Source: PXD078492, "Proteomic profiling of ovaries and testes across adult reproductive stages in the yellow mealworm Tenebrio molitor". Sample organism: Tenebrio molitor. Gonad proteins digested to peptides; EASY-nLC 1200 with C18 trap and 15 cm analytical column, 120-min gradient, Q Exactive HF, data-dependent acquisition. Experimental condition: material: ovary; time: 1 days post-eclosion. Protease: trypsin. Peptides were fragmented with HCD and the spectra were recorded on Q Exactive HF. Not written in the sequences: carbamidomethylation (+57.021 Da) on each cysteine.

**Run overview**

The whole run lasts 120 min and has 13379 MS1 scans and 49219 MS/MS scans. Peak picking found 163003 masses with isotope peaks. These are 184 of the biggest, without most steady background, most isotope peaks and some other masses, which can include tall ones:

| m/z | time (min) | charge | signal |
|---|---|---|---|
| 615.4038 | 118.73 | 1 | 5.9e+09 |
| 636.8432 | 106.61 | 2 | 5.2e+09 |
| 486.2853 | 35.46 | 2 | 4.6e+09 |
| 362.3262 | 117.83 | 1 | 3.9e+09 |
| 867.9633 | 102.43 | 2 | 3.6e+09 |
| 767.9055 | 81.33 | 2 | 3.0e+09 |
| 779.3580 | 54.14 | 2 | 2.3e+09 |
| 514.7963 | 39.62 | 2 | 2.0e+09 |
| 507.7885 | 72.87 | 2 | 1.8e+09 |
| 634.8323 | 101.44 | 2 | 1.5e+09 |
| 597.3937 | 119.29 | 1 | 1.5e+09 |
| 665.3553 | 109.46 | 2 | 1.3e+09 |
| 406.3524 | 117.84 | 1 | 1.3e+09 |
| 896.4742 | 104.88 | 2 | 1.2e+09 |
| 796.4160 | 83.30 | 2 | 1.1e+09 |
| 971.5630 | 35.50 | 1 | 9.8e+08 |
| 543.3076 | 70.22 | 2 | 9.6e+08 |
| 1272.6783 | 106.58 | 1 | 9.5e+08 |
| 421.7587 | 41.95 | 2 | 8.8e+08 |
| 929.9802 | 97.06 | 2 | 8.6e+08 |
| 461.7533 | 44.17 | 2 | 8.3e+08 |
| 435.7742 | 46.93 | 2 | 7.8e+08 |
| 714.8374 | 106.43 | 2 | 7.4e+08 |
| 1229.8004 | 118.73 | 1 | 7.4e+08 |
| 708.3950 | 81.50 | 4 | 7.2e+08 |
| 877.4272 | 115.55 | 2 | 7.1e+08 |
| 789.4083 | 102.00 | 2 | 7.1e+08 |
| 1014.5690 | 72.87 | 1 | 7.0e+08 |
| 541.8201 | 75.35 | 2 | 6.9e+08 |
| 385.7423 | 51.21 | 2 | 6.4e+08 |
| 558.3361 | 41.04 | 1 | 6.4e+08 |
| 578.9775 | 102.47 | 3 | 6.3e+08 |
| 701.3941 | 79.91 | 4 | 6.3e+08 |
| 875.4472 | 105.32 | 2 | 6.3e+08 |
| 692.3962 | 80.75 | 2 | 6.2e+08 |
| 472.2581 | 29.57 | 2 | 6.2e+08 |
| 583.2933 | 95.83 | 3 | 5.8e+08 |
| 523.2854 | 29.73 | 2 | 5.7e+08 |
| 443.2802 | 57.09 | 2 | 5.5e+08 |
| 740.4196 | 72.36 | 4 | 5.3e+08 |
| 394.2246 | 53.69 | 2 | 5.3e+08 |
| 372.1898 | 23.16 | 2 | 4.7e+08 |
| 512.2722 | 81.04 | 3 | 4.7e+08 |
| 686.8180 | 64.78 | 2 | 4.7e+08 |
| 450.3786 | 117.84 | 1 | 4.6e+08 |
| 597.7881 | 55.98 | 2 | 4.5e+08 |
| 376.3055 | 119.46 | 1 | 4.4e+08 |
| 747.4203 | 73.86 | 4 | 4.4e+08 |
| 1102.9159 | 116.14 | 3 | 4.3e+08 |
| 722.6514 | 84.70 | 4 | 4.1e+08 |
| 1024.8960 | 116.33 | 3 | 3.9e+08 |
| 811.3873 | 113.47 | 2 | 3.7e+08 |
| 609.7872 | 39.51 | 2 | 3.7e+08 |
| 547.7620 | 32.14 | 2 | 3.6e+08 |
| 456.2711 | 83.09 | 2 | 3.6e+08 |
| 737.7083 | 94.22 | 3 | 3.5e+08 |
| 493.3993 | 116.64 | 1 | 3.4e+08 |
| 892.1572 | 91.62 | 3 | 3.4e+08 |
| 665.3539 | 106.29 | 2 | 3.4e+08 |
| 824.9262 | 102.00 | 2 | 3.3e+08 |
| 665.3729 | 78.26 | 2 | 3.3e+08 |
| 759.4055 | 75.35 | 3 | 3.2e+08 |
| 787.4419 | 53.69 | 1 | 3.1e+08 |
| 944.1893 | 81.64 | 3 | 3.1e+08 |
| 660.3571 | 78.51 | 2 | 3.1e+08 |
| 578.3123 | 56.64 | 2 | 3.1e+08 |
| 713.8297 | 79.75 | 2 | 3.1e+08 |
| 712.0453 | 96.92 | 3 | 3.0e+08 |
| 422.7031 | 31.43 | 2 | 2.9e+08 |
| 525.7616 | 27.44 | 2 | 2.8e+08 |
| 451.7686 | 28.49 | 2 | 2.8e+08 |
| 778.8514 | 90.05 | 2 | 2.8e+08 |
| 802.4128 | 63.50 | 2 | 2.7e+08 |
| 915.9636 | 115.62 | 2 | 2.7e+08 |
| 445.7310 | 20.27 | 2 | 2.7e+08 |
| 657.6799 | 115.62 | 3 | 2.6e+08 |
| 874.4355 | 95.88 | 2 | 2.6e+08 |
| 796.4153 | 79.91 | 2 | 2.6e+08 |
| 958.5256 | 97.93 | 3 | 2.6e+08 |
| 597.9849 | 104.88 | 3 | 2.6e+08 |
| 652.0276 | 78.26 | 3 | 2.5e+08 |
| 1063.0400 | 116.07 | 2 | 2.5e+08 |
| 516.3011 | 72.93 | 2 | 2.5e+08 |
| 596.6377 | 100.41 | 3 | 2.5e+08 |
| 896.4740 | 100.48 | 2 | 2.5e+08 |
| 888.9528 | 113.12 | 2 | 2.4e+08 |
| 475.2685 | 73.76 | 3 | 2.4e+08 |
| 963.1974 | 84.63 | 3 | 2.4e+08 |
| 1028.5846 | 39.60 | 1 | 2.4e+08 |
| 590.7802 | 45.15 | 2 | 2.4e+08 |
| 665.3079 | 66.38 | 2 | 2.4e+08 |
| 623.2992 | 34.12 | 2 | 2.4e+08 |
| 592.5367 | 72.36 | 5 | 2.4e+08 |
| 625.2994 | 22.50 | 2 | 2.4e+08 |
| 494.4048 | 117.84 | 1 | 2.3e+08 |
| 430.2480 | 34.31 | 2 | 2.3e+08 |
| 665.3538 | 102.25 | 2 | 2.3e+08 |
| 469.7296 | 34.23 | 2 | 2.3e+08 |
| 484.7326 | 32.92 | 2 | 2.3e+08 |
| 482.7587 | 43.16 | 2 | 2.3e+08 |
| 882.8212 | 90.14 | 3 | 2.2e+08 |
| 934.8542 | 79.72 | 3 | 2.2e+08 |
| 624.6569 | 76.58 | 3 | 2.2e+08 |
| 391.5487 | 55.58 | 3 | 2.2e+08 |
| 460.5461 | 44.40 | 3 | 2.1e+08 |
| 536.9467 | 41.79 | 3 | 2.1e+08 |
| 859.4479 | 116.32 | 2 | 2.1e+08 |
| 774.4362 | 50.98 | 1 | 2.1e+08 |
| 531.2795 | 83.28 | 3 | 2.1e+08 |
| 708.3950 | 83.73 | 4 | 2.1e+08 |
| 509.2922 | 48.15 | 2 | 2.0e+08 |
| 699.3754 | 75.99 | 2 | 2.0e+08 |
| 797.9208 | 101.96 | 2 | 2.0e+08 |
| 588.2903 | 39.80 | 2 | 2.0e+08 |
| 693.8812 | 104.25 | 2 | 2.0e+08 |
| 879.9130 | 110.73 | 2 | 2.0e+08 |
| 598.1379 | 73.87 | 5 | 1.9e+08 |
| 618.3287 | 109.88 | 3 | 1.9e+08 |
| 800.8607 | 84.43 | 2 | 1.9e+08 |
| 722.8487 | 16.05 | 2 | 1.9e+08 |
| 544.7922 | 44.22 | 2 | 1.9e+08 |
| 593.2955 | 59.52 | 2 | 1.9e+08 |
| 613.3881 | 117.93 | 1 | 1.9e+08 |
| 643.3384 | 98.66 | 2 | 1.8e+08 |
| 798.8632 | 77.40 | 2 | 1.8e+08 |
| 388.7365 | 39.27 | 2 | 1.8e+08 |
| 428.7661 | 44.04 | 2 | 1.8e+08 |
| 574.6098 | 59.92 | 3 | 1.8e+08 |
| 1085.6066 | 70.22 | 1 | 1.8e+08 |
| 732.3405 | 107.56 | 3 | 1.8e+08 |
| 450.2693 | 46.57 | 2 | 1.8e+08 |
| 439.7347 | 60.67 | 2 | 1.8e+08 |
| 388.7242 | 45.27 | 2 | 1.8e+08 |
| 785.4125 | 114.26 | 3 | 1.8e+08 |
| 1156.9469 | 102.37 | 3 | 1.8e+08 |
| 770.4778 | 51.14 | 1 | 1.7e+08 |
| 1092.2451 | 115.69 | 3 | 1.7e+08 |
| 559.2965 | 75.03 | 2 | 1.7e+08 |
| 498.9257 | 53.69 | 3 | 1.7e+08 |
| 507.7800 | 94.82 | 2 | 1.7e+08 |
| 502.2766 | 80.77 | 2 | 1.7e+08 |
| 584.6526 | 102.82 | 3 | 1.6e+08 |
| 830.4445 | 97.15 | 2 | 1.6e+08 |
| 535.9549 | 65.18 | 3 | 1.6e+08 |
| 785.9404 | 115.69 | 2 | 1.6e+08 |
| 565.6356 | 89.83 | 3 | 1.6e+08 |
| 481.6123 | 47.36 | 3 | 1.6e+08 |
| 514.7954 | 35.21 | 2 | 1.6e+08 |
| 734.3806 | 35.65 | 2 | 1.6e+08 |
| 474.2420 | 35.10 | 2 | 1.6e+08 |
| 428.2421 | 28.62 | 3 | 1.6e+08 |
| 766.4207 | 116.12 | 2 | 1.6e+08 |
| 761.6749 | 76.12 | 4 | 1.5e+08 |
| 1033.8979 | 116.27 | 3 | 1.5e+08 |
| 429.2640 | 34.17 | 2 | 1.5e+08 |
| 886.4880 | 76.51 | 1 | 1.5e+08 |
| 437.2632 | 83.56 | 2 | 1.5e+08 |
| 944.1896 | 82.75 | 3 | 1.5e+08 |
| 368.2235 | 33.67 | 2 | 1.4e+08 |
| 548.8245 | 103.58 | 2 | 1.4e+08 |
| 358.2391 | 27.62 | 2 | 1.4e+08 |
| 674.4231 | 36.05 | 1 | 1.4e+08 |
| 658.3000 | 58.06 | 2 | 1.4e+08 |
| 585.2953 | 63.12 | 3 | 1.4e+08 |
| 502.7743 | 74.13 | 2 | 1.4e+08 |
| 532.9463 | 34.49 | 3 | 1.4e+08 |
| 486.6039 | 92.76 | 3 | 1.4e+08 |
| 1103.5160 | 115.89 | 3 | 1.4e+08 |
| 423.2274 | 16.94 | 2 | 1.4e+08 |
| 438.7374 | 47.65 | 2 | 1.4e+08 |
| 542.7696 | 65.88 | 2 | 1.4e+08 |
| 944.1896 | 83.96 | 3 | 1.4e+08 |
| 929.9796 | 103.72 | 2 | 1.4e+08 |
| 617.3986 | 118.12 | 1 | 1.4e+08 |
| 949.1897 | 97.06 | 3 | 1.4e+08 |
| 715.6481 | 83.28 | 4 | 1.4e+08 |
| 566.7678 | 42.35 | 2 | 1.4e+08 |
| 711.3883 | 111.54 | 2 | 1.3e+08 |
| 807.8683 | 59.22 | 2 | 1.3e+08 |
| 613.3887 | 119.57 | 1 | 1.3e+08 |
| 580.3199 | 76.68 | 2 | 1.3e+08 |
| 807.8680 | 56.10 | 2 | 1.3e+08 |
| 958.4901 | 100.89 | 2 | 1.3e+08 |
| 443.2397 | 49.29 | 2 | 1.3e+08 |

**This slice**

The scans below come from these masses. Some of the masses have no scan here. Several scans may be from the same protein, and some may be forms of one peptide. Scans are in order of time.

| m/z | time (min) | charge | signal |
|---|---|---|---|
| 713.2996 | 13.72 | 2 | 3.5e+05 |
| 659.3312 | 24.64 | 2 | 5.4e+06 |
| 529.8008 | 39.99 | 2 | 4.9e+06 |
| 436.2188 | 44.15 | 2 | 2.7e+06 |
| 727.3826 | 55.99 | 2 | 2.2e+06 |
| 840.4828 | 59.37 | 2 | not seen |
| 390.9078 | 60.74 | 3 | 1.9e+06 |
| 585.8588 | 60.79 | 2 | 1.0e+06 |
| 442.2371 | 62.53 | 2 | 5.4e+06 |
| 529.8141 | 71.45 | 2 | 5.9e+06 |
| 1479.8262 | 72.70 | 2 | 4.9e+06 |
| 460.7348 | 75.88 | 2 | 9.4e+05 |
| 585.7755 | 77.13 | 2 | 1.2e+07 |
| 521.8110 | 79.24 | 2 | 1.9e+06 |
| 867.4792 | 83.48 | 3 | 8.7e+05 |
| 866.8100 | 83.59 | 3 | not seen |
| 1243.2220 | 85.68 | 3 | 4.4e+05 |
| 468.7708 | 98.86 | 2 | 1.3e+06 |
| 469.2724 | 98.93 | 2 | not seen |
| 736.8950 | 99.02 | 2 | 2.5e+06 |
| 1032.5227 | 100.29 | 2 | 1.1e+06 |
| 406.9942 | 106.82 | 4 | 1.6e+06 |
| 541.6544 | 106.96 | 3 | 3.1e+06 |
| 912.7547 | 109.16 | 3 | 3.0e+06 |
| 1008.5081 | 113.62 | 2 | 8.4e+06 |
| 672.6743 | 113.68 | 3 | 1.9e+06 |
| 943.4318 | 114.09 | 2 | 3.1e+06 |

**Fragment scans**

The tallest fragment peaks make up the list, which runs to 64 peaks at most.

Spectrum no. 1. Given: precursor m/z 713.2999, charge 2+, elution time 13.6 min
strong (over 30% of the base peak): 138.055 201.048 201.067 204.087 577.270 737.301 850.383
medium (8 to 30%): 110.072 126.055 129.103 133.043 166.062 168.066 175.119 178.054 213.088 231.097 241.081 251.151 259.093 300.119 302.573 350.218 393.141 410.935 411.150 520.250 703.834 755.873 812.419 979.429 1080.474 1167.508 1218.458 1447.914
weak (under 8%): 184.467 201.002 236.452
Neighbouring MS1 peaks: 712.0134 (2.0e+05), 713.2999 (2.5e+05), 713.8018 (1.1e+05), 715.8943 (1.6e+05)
Identified fragments: 175.12: y1 +R, 520.25: y5, 577.27: y6 +G, 737.30: y7 +C, 850.38: y8 +I, 979.43: y9 +E, 1080.47: y10 +T, 1167.51: y11 +S, 259.09: b2 +EE, 241.08: b2-H2O, 231.10: a2, 133.04: Imm-C(cam)
Rank 1: EESTEICGSGSNR (confidence 99%)

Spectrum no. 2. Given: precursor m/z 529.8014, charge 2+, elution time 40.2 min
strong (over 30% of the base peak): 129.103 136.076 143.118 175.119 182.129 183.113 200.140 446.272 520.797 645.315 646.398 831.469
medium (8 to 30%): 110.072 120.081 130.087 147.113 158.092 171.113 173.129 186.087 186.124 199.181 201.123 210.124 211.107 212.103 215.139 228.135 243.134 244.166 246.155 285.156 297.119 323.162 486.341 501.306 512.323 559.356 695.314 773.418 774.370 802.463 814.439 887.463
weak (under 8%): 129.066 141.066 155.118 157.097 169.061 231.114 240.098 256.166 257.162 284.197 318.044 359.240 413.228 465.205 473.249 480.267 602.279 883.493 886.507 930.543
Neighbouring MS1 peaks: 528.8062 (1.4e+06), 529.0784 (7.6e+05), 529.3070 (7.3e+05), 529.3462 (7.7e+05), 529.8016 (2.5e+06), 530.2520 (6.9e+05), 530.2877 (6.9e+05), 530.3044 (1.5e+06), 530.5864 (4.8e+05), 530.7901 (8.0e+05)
Identified fragments: 175.12: y1 +R, 246.16: y2 +A, 359.24: y3 +I, 446.27: y4 +S, 559.36: y5 +L, 831.47: y8 +GQS, 930.54: y9 +V, 228.14: b2 +QV, 285.16: b3 +G, 158.09: y1-NH3, 814.44: y8-NH3, 210.12: b2-H2O, 211.11: b2-NH3, 200.14: a2, 257.16: a3, 520.80: p-H2O^2+, 129.10: int VG-CO, 157.10: int VG, 173.13: int SL-CO, 183.11: int SL-H2O, 186.09: int GQ, 201.12: int SL
Rank 1: QVGQSLSIAR (confidence 99%)

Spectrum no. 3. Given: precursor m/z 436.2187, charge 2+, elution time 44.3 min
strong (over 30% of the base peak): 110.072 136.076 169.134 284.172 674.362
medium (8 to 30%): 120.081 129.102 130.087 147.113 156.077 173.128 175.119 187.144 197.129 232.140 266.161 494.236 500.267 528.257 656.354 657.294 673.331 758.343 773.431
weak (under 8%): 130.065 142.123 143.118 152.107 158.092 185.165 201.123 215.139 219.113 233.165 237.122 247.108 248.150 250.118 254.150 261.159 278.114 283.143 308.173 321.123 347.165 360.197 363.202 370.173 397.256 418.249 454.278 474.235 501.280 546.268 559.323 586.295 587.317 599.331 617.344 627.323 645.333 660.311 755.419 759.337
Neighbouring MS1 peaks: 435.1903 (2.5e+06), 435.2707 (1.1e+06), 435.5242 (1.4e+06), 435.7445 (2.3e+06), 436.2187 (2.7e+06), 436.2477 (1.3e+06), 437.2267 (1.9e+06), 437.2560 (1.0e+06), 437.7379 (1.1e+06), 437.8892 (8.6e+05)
Identified fragments: 175.12: y1 +R, 232.14: y2 +G, 347.17: y3 +D, 494.24: y4 +F, 657.29: y5 +Y, 758.34: y6 +T, 215.14: b2 +LT, 158.09: y1-NH3, 197.13: b2-H2O, 360.20: b3-H2O, 187.14: a2, 120.08: Imm-F, 136.08: Imm-Y
Rank 1: LTYFDGR (confidence 99%)

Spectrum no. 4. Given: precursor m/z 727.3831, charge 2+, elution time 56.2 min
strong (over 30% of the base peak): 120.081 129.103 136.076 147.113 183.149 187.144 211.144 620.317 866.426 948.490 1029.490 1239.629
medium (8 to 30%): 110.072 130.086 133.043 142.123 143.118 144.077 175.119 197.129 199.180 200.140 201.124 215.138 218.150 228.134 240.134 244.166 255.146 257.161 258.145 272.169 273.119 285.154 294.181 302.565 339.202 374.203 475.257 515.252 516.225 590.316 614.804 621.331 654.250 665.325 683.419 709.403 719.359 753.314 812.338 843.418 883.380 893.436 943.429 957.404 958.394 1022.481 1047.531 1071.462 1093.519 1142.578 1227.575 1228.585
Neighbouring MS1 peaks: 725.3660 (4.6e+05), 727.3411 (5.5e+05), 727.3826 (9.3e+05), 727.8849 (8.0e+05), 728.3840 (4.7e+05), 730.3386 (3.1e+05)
Identified fragments: 147.11: y1 +K, 218.15: y2 +A, 590.32: y5 +KDE, 719.36: y6 +E, 866.43: y7 +F, 1029.49: y8 +Y, 515.25: y8^2+, 1142.58: y9 +I, 1239.63: y10 +P, 620.32: y10^2+, 215.14: b2 +LT, 129.10: y1-H2O, 130.09: y1-NH3, 200.14: y2-H2O, 201.12: y2-NH3, 197.13: b2-H2O, 294.18: b3-H2O, 187.14: a2, 183.15: int PI-CO, 211.14: int PI, 240.13: int EK-H2O, 258.15: int EK, 475.26: int TPIY, 120.08: Imm-F, 136.08: Imm-Y
Rank 1: LTPIYFEKDEAK (confidence 99%)

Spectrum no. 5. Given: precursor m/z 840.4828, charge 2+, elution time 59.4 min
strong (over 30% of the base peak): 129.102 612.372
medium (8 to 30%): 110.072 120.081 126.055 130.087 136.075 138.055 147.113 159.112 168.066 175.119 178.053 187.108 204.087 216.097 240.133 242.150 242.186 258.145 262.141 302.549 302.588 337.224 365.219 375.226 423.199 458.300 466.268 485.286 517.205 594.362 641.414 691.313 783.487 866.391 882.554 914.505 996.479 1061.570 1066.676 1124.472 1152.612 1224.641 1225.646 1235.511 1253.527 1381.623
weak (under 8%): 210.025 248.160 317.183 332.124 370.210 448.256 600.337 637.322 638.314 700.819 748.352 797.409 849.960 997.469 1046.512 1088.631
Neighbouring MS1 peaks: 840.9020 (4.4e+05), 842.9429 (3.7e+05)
Identified fragments: 175.12: y1 +R, 485.29: y4 +PNV, 783.49: y7 +AVK, 882.55: y8 +V, 1066.68: y10 +AL, 242.15: b3 +AAV, 797.41: b8
Rank 1: AAVNQEALVAVKPNVR via the M+1 peak (confidence 80%)

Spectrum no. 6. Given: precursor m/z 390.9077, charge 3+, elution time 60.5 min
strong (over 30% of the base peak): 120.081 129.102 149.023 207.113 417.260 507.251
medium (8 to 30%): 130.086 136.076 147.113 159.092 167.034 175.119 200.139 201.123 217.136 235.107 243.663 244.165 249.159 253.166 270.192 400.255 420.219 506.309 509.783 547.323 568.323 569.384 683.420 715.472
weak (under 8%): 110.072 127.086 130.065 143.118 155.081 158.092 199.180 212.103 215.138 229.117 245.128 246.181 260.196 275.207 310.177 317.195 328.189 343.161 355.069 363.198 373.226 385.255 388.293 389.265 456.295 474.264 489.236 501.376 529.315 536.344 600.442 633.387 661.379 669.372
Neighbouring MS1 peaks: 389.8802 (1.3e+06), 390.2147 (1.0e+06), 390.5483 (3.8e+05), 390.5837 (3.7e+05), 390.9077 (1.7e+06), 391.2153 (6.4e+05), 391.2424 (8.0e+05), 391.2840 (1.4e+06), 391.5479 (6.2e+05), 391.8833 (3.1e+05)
Identified fragments: 147.11: y1 +K, 275.21: y2 +K, 388.29: y3 +L, 501.38: y4 +L, 600.44: y5 +V, 715.47: y6 +D, 229.12: b2 +VE, 343.16: b3 +N, 129.10: y1-H2O, 130.09: y1-NH3, 201.12: a2
Rank 1: VENIDVLLKK (confidence 90%)
Probably mixed in: LRFPFSGSTR [z=3] - 175.12: y1, 270.19: b2, 363.20: y3, 417.26: b3, 420.22: y4, 507.25: y5, 661.38: b5

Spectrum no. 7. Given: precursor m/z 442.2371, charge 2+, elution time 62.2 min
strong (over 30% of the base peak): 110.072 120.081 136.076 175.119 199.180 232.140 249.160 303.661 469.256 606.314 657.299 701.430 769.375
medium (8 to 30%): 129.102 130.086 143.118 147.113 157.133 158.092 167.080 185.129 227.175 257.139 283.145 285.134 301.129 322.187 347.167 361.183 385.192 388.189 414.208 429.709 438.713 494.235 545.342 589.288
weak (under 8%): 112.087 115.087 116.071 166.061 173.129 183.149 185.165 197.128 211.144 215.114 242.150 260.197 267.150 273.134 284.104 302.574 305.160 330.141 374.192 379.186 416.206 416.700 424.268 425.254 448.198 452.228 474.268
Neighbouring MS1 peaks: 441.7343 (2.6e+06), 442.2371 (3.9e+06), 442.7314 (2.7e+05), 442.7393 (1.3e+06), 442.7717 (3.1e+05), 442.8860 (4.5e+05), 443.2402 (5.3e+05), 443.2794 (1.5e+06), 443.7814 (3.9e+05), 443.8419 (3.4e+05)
Identified fragments: 175.12: y1 +R, 232.14: y2 +G, 347.17: y3 +D, 494.24: y4 +F, 657.30: y5 +Y, 227.18: b2 +LI, 158.09: y1-NH3, 215.11: y2-NH3, 330.14: y3-NH3, 199.18: a2, 112.09: Imm-R-NH3, 120.08: Imm-F, 136.08: Imm-Y
Rank 1: LIYFDGR (confidence 85%)

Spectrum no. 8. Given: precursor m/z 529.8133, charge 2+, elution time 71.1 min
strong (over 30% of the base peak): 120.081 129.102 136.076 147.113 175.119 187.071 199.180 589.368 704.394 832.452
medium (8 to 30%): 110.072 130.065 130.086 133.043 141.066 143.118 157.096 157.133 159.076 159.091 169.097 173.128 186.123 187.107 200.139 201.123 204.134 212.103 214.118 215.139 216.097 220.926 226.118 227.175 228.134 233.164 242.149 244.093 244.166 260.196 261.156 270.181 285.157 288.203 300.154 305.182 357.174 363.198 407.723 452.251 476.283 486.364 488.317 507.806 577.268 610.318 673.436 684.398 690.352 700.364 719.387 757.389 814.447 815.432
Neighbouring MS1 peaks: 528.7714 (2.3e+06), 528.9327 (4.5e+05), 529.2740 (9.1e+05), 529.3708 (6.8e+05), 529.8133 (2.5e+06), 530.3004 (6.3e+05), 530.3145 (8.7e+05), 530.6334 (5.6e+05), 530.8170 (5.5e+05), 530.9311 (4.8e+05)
Identified fragments: 175.12: y1 +R, 363.20: y3 +TS, 476.28: y4 +I, 589.37: y5 +L, 704.39: y6 +D, 832.45: y7 +Q, 227.18: b2 +LI, 814.45: y7-H2O, 815.43: y7-NH3, 407.72: y7-H2O^2+, 452.25: b4-H2O, 199.18: a2, 357.17: int IQD
Rank 1: LIQDLITSR (confidence 99%)

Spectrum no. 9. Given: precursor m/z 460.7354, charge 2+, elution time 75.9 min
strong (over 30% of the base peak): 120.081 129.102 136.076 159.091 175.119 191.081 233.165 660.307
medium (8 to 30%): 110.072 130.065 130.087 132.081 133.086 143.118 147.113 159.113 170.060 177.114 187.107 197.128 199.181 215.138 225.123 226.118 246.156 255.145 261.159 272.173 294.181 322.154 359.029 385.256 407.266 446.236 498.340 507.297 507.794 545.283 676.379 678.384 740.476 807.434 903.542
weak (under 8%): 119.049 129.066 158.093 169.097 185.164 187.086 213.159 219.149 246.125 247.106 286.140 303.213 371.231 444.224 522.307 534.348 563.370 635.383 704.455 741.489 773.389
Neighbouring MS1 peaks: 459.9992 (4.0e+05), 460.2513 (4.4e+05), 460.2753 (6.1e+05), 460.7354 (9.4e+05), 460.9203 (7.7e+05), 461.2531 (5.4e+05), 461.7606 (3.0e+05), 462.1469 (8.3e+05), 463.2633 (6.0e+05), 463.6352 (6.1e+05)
Identified fragments: 175.12: y1 +R, 272.17: y2 +P, 545.28: y4 +WS, 660.31: y5 +D, 773.39: y6 +L, 261.16: b2 +FL, 158.09: y1-NH3, 255.15: y2-NH3, 233.17: a2, 120.08: Imm-F, 159.09: Imm-W
Rank 1: FLDWSPR (confidence 95%)

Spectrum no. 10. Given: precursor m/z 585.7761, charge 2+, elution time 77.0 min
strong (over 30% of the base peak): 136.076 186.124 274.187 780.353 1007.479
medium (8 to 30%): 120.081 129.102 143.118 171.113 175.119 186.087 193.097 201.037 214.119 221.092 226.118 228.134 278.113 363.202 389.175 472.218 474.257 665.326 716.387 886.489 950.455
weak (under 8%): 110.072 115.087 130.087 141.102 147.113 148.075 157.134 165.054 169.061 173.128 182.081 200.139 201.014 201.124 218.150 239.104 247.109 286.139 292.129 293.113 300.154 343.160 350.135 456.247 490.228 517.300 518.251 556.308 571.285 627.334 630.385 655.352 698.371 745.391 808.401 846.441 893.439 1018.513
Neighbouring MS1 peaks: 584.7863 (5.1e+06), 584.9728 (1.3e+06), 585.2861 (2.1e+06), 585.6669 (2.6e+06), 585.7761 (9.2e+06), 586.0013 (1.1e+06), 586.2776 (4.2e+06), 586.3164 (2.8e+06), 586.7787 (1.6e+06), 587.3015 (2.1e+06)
Identified fragments: 175.12: y1 +R, 274.19: y2 +V, 665.33: y5 +FED, 780.35: y6 +D, 893.44: y7 +I, 950.46: y8 +G, 1007.48: y9 +G, 221.09: b2 +YG, 278.11: b3 +G, 193.10: a2, 143.12: int GI-CO, 171.11: int GI, 228.13: int GGI, 286.14: int GID, 343.16: int GGID, 120.08: Imm-F, 136.08: Imm-Y
Rank 1: YGGIDFEDVR (confidence 99%)

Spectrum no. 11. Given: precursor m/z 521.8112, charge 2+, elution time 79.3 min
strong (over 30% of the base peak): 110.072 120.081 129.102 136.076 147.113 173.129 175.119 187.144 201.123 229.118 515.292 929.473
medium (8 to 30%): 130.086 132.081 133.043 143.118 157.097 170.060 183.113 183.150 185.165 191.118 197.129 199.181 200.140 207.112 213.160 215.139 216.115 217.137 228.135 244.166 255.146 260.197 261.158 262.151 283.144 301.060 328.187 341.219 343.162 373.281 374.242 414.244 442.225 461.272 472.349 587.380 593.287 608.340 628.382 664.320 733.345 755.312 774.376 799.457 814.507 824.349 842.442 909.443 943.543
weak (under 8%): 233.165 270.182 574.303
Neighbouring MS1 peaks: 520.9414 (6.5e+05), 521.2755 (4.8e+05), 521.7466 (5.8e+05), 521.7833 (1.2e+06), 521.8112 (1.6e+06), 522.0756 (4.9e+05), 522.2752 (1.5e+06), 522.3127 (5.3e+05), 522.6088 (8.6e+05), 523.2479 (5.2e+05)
Against scan 6, this peptide measures about 128.09 Da lighter. The peaks in common include scan 6's b2, b3 and y1. Moved by the same mass: scan 6's y3 to 260.20 (y2 here), y4 to 373.28 (y3 here), y5 to 472.35 (y4 here), y6 to 587.38 (y5 here).
Identified fragments: 147.11: y1 +K, 260.20: y2 +L, 373.28: y3 +L, 472.35: y4 +V, 587.38: y5 +D, 814.51: y7 +NI, 943.54: y8 +E, 229.12: b2 +VE, 343.16: b3 +N, 129.10: y1-H2O, 130.09: y1-NH3, 201.12: a2, 328.19: int IDV
Rank 1: VENIDVLLK (confidence 99%)
Probably mixed in: RCLYACLLTAAPR [z=3] - 175.12: y1, 414.24: y4, 515.29: y5, 593.29: b4, 628.38: y6, 664.32: b5, 824.35: b6

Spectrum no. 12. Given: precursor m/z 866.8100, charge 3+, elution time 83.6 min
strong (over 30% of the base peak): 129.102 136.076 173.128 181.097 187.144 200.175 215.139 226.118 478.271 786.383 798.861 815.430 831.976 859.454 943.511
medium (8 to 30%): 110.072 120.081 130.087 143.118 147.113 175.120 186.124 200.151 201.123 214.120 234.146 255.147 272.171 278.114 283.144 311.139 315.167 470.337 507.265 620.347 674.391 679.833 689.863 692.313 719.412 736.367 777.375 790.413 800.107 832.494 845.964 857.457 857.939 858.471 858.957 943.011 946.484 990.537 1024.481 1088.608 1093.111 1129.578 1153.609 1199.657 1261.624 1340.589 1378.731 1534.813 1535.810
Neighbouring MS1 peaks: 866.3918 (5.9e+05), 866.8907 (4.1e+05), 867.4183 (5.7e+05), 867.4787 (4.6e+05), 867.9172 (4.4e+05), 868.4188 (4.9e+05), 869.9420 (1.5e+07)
Identified fragments: 147.11: y1 +K, 507.27: y4 +CTV, 620.35: y5 +L, 719.41: y6 +V, 832.49: y7 +L, 1088.61: y9 +QQ, 943.01: y16^2+, 1093.11: y19^2+ +TAK, 1199.66: y22^2+ +GGV, 800.11: y22^3+, 201.12: b2 +SI, 315.17: b4 +GG, 129.10: y1-H2O, 130.09: y1-NH3, 173.13: a2, 214.12: int GGV, 943.51: y16^2+ isotope
Rank 1: SIGGVTAKPVEEVDKQQLVLCTVK (confidence 90%)

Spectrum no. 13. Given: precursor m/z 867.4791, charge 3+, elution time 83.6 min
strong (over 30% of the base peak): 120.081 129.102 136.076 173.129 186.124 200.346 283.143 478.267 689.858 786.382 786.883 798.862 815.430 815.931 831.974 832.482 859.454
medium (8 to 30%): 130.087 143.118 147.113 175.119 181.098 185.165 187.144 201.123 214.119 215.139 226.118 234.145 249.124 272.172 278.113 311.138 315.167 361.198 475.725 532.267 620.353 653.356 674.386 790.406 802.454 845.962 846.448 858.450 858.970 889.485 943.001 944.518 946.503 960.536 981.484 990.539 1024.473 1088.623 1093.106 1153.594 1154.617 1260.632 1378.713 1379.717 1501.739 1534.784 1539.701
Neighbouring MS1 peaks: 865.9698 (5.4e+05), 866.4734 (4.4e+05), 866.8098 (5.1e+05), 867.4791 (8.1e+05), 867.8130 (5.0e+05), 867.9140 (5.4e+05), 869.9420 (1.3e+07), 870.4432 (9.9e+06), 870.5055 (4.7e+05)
Identified fragments: 147.11: y1 +K, 620.35: y5, 832.48: y7 +LV, 960.54: y8 +Q, 1088.62: y9 +Q, 943.00: y16^2+, 1093.11: y19^2+ +TAK, 201.12: b2 +SI, 315.17: b4 +GG, 129.10: y1-H2O, 130.09: y1-NH3, 173.13: a2
Rank 1: SIGGVTAKPVEEVDKQQLVLCTVK via the M+2 peak (confidence 90%)

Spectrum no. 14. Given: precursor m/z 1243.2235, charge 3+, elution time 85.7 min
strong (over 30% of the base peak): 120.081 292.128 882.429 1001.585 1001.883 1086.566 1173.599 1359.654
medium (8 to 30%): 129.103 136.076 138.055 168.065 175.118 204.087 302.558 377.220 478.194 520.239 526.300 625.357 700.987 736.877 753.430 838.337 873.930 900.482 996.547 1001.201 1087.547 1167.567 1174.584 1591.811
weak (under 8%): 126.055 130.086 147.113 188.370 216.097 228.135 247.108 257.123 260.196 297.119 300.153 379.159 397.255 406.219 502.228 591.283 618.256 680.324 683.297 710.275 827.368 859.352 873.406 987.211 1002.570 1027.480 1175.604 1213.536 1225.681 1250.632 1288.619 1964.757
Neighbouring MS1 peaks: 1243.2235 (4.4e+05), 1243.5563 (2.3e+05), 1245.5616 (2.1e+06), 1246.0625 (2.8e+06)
Identified fragments: nothing assigned
Rank 1: not identified

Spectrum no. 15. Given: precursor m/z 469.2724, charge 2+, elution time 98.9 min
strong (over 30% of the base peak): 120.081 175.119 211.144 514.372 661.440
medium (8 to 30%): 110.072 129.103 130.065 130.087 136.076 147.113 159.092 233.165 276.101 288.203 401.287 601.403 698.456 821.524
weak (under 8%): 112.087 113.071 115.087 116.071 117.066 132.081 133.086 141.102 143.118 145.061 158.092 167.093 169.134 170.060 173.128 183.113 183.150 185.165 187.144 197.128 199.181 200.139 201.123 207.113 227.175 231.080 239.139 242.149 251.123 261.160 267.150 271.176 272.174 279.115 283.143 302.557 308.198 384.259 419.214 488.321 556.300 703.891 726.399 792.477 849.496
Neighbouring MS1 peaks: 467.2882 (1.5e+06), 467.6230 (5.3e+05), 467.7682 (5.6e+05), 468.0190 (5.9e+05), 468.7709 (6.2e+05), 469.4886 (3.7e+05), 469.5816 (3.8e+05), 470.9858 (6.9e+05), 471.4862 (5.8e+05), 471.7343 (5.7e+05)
Identified fragments: 175.12: y1 +R, 288.20: y2 +L, 401.29: y3 +L, 514.37: y4 +L, 661.44: y5 +F, 792.48: y6 +M, 849.50: y7 +G, 145.06: b2 +SG, 276.10: b3 +M, 158.09: y1-NH3, 271.18: y2-NH3, 384.26: y3-NH3, 117.07: a2, 199.18: int LL-CO, 227.18: int LL, 233.17: int FL-CO, 251.12: int MF-CO, 261.16: int FL, 279.12: int MF, 112.09: Imm-R-NH3, 120.08: Imm-F
Rank 1: SGMFLLLR via the M+1 peak (confidence 99%)

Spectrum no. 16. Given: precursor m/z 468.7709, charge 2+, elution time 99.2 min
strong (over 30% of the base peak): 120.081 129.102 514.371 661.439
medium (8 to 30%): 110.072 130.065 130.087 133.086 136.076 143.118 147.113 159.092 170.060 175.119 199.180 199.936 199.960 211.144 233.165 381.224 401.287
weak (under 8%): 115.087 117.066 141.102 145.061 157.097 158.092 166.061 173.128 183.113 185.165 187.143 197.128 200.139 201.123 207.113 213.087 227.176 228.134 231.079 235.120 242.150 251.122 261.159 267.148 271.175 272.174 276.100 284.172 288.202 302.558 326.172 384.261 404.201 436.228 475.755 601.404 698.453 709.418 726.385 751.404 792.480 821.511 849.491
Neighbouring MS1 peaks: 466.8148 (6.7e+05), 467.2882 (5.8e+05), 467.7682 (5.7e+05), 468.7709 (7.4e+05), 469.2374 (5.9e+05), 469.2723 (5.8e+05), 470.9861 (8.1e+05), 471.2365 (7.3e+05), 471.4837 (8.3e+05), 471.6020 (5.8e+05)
Identified fragments: 175.12: y1 +R, 288.20: y2 +L, 401.29: y3 +L, 514.37: y4 +L, 661.44: y5 +F, 792.48: y6 +M, 145.06: b2 +SG, 276.10: b3 +M, 158.09: y1-NH3, 271.18: y2-NH3, 384.26: y3-NH3, 117.07: a2, 199.18: int LL-CO, 227.18: int LL, 233.17: int FL-CO, 261.16: int FL, 120.08: Imm-F
Rank 1: SGMFLLLR (confidence 99%)

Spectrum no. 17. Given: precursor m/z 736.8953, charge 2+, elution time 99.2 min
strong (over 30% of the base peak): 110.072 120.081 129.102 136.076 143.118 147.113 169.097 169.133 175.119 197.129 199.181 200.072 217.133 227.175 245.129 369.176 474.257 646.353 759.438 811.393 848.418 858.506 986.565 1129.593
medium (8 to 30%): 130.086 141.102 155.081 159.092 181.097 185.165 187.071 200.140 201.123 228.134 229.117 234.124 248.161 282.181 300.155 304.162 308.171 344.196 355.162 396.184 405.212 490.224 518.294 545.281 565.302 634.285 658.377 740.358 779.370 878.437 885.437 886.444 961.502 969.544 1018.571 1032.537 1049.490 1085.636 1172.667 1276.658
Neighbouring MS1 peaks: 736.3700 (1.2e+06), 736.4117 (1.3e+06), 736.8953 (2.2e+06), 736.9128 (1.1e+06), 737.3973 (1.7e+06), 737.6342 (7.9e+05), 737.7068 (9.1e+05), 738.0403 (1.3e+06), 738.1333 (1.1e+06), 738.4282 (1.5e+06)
Identified fragments: 147.11: y1 +K, 248.16: y2 +T, 474.26: y4 +PE, 634.29: y5 +C, 848.42: y7 +TI, 961.50: y8 +I, 1032.54: y9 +A, 1129.59: y10 +P, 565.30: y10^2+, 1276.66: y11 +F, 197.13: b2 +VP, 344.20: b3 +F, 129.10: y1-H2O, 130.09: y1-NH3, 169.13: a2, 282.18: int PAI, 120.08: Imm-F
Rank 1: VPFPAITICPETK (confidence 99%)

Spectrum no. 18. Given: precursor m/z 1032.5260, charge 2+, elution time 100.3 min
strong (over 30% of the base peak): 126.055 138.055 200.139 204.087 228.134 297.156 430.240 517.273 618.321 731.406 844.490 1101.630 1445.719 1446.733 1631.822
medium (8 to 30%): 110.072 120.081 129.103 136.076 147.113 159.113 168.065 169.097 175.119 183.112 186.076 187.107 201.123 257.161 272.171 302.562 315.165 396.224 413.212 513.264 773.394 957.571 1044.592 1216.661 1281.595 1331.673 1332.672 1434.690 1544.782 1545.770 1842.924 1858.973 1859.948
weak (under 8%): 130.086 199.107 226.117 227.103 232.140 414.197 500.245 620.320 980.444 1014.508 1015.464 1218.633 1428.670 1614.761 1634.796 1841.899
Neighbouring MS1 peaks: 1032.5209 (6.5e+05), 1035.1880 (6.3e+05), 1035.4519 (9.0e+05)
Identified fragments: nothing assigned
Rank 1: none found

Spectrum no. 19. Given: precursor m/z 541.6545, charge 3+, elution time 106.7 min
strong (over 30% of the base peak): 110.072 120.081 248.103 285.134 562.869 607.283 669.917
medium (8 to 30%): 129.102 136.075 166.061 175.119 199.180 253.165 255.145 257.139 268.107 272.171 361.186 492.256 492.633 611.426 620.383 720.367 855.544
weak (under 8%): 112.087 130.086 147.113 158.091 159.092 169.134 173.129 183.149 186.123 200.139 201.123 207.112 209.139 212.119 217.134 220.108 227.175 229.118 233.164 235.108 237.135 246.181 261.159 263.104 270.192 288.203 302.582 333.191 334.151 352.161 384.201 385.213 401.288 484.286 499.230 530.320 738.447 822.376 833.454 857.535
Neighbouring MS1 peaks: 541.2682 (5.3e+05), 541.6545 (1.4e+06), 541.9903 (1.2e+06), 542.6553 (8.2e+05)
Identified fragments: 175.12: y1 +R, 288.20: y2 +L, 401.29: y3 +I, 611.43: y5 +PI, 855.54: y7 +PF, 562.87: y9^2+ +LR, 620.38: y10^2+ +D, 669.92: y11^2+ +V, 738.45: y12^2+ +H, 492.63: y12^3+, 285.13: b2 +FH, 384.20: b3 +V, 499.23: b4 +D, 158.09: y1-NH3, 270.19: y2-H2O, 257.14: a2, 199.18: int II-CO, 201.12: int DL-CO, 209.14: int HV-CO, 227.18: int II, 229.12: int DL, 237.14: int HV, 352.16: int HVD, 484.29: int VDLR, 110.07: Imm-H, 112.09: Imm-R-NH3, 120.08: Imm-F
Rank 1: FHVDLRPFPIILR (confidence 99%)

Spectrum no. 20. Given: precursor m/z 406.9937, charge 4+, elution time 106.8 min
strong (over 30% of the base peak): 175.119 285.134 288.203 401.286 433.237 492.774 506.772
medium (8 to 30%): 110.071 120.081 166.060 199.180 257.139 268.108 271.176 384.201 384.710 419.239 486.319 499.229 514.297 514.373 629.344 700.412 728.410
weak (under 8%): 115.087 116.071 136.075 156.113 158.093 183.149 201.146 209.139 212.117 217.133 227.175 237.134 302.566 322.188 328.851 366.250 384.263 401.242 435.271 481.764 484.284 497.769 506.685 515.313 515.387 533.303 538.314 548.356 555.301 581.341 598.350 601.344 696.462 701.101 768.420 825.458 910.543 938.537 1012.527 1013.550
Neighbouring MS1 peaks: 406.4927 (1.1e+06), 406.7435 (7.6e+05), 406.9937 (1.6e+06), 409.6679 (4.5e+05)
Identified fragments: 175.12: y1 +R, 288.20: y2 +L, 401.29: y3 +I, 201.15: y3^2+, 514.37: y4 +I, 285.13: b2 +FH, 384.20: b3 +V, 499.23: b4 +D, 768.42: b6 +LR, 384.71: b6^2+, 433.24: b7^2+ +P, 1012.53: b8 +F, 506.77: b8^2+, 555.30: b9^2+ +P, 158.09: y1-NH3, 271.18: y2-NH3, 384.26: y3-NH3, 497.77: b8-H2O^2+, 257.14: a2, 199.18: int II-CO, 209.14: int HV-CO, 227.18: int II, 237.13: int HV, 484.28: int VDLR, 110.07: Imm-H, 120.08: Imm-F
Rank 1: FHVDLRPFPIILR via the M+2 peak (confidence 99%)

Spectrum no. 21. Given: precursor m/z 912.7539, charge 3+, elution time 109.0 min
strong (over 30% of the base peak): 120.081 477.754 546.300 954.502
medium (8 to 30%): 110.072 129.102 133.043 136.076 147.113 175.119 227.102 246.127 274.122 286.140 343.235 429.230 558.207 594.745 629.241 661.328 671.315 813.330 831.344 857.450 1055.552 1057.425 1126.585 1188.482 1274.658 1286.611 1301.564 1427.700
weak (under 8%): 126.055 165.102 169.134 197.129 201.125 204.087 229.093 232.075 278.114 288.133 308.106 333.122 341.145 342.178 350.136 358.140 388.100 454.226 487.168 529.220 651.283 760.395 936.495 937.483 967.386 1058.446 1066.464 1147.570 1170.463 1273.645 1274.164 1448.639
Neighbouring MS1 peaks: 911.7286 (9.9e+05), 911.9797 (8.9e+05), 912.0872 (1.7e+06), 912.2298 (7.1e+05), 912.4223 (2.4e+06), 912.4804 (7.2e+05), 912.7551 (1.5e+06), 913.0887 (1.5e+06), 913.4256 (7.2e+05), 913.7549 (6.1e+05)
Identified fragments: nothing assigned
Rank 1: none found

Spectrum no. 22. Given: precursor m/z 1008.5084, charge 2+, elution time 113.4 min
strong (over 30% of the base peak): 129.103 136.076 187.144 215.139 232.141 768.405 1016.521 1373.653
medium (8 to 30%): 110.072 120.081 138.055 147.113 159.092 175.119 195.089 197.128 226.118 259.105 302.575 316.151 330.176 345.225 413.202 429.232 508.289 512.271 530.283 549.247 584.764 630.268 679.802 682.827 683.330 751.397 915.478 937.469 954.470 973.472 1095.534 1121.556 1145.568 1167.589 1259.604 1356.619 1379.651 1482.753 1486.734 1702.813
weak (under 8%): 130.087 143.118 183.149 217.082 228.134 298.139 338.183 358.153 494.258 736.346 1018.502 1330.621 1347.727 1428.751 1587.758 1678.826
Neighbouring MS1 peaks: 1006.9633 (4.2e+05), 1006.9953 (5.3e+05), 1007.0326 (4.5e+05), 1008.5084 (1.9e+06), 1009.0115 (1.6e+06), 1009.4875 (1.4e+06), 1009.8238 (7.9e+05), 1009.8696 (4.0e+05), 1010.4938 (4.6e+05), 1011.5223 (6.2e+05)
Identified fragments: 175.12: y1 +R, 232.14: y2 +G, 345.23: y3 +L, 508.29: y4 +Y, 768.41: y6 +PY, 915.48: y7 +F, 1016.52: y8 +T, 1145.57: y9 +E, 1259.60: y10 +N, 1373.65: y11 +N, 1486.73: y12 +L, 1702.81: y14 +DT, 215.14: b2 +TL, 429.23: b4 +VD, 530.28: b5 +T, 1356.62: y11-NH3, 197.13: b2-H2O, 512.27: b5-H2O, 187.14: a2, 217.08: int DT, 228.13: int LN, 298.14: int VDT-H2O, 316.15: int VDT, 120.08: Imm-F, 136.08: Imm-Y
Rank 1: TLVDTLNNETFPYYLGR (confidence 99%)

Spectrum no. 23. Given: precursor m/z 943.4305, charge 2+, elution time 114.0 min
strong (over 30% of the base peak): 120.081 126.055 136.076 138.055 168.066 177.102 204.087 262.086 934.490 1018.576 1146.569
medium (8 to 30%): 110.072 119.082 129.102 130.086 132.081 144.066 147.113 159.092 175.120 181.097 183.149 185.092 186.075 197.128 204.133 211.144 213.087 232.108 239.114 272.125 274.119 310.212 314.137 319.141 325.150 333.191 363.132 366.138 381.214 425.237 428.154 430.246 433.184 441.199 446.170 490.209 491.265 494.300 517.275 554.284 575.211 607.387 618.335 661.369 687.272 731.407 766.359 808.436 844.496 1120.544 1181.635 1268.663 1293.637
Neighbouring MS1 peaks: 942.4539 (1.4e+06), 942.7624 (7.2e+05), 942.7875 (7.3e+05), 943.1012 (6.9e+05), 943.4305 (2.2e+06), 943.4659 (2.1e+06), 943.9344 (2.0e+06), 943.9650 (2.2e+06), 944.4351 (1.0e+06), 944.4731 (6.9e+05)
Identified fragments: 147.11: y1 +K, 381.21: y3 +SF, 494.30: y4 +L, 607.39: y5 +L, 934.49: y8 +PDD, 1146.57: y10 +PD, 1293.64: y11 +F, 262.09: b2 +TC, 363.13: b3 +T, 129.10: y1-H2O, 130.09: y1-NH3, 446.17: b4-H2O, 575.21: b5-H2O, 441.20: int PDDL, 554.28: int PDDLL, 120.08: Imm-F
Rank 1: TCTTEFPDPDDLLSFK (confidence 99%)

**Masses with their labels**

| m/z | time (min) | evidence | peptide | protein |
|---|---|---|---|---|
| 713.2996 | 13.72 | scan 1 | EESTEICGSGSNR | Pickpocket protein 28 (A0A8J6LIL1) |
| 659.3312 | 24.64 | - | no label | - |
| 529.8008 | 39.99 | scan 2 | QVGQSLSIAR | NEDD8 carrier protein (A0A8J6H9W8) |
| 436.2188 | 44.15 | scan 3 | LTYFDGR | a variant or close relative of NEDD8 carrier protein (A0A8J6H9W8) |
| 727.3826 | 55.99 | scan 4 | LTPIYFEKDEAK | NEDD8 carrier protein (A0A8J6H9W8) |
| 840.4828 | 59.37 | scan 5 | AAVNQEALVAVKPNVR via the M+1 peak (uncertain) | Pickpocket protein 28 (A0A8J6LIL1), if the peptide is right |
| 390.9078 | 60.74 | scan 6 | VENIDVLLKK | Tudor domain-containing protein (A0A8J6LFC1) |
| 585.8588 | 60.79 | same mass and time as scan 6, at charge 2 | VENIDVLLKK | Tudor domain-containing protein (A0A8J6LFC1) |
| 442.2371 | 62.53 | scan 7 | LIYFDGR | NEDD8 carrier protein (A0A8J6H9W8) |
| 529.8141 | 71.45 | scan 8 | LIQDLITSR | Tudor domain-containing protein (A0A8J6LFC1) |
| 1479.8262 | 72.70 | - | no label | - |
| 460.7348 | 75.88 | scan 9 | FLDWSPR | HTH OST-type domain-containing protein (A0A8J6HJ83) |
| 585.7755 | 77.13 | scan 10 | YGGIDFEDVR | NEDD8 carrier protein (A0A8J6H9W8) |
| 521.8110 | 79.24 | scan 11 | VENIDVLLK | Tudor domain-containing protein (A0A8J6LFC1) |
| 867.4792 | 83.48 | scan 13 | SIGGVTAKPVEEVDKQQLVLCTVK via the M+2 peak | Tudor domain-containing protein (A0A8J6LFC1) |
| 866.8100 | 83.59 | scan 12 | SIGGVTAKPVEEVDKQQLVLCTVK | Tudor domain-containing protein (A0A8J6LFC1) |
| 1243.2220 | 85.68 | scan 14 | no label | - |
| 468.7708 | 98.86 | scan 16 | SGMFLLLR | Pickpocket protein 28 (A0A8J6LIL1) |
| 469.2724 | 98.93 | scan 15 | SGMFLLLR via the M+1 peak | Pickpocket protein 28 (A0A8J6LIL1) |
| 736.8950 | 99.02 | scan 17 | VPFPAITICPETK | Pickpocket protein 28 (A0A8J6LIL1) |
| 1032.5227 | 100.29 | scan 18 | no label | - |
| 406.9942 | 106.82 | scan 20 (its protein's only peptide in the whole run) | FHVDLRPFPIILR via the M+2 peak | GSTz1 (rests on one peptide) |
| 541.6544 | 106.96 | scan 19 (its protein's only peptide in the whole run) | FHVDLRPFPIILR | GSTz1 (rests on one peptide) |
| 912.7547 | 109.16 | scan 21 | no label | - |
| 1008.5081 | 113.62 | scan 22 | TLVDTLNNETFPYYLGR | NEDD8 carrier protein (A0A8J6H9W8) |
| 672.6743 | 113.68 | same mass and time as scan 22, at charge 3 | TLVDTLNNETFPYYLGR | NEDD8 carrier protein (A0A8J6H9W8) |
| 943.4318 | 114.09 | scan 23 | TCTTEFPDPDDLLSFK | NEDD8 carrier protein (A0A8J6H9W8) |

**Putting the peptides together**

- Scans 1, 15, 16 and 17: 3 peptides of Pickpocket protein 28 (GEV33_002644, A0A8J6LIL1). These scans cover residues 744-756, 912-919 and 1029-1041 of its 1106 residues. Scan 5 may belong here too.
- Scans 2, 3, 4, 7, 10, 22 and 23: 7 peptides of NEDD8 carrier protein (GEV33_012098, A0A8J6H9W8) or of its close relatives.
- Scans 6, 8, 11, 12 and 13: 4 peptides of Tudor domain-containing protein (GEV33_003426, A0A8J6LFC1). These scans cover residues 27-50, 114-122 and 289-298 of its 333 residues.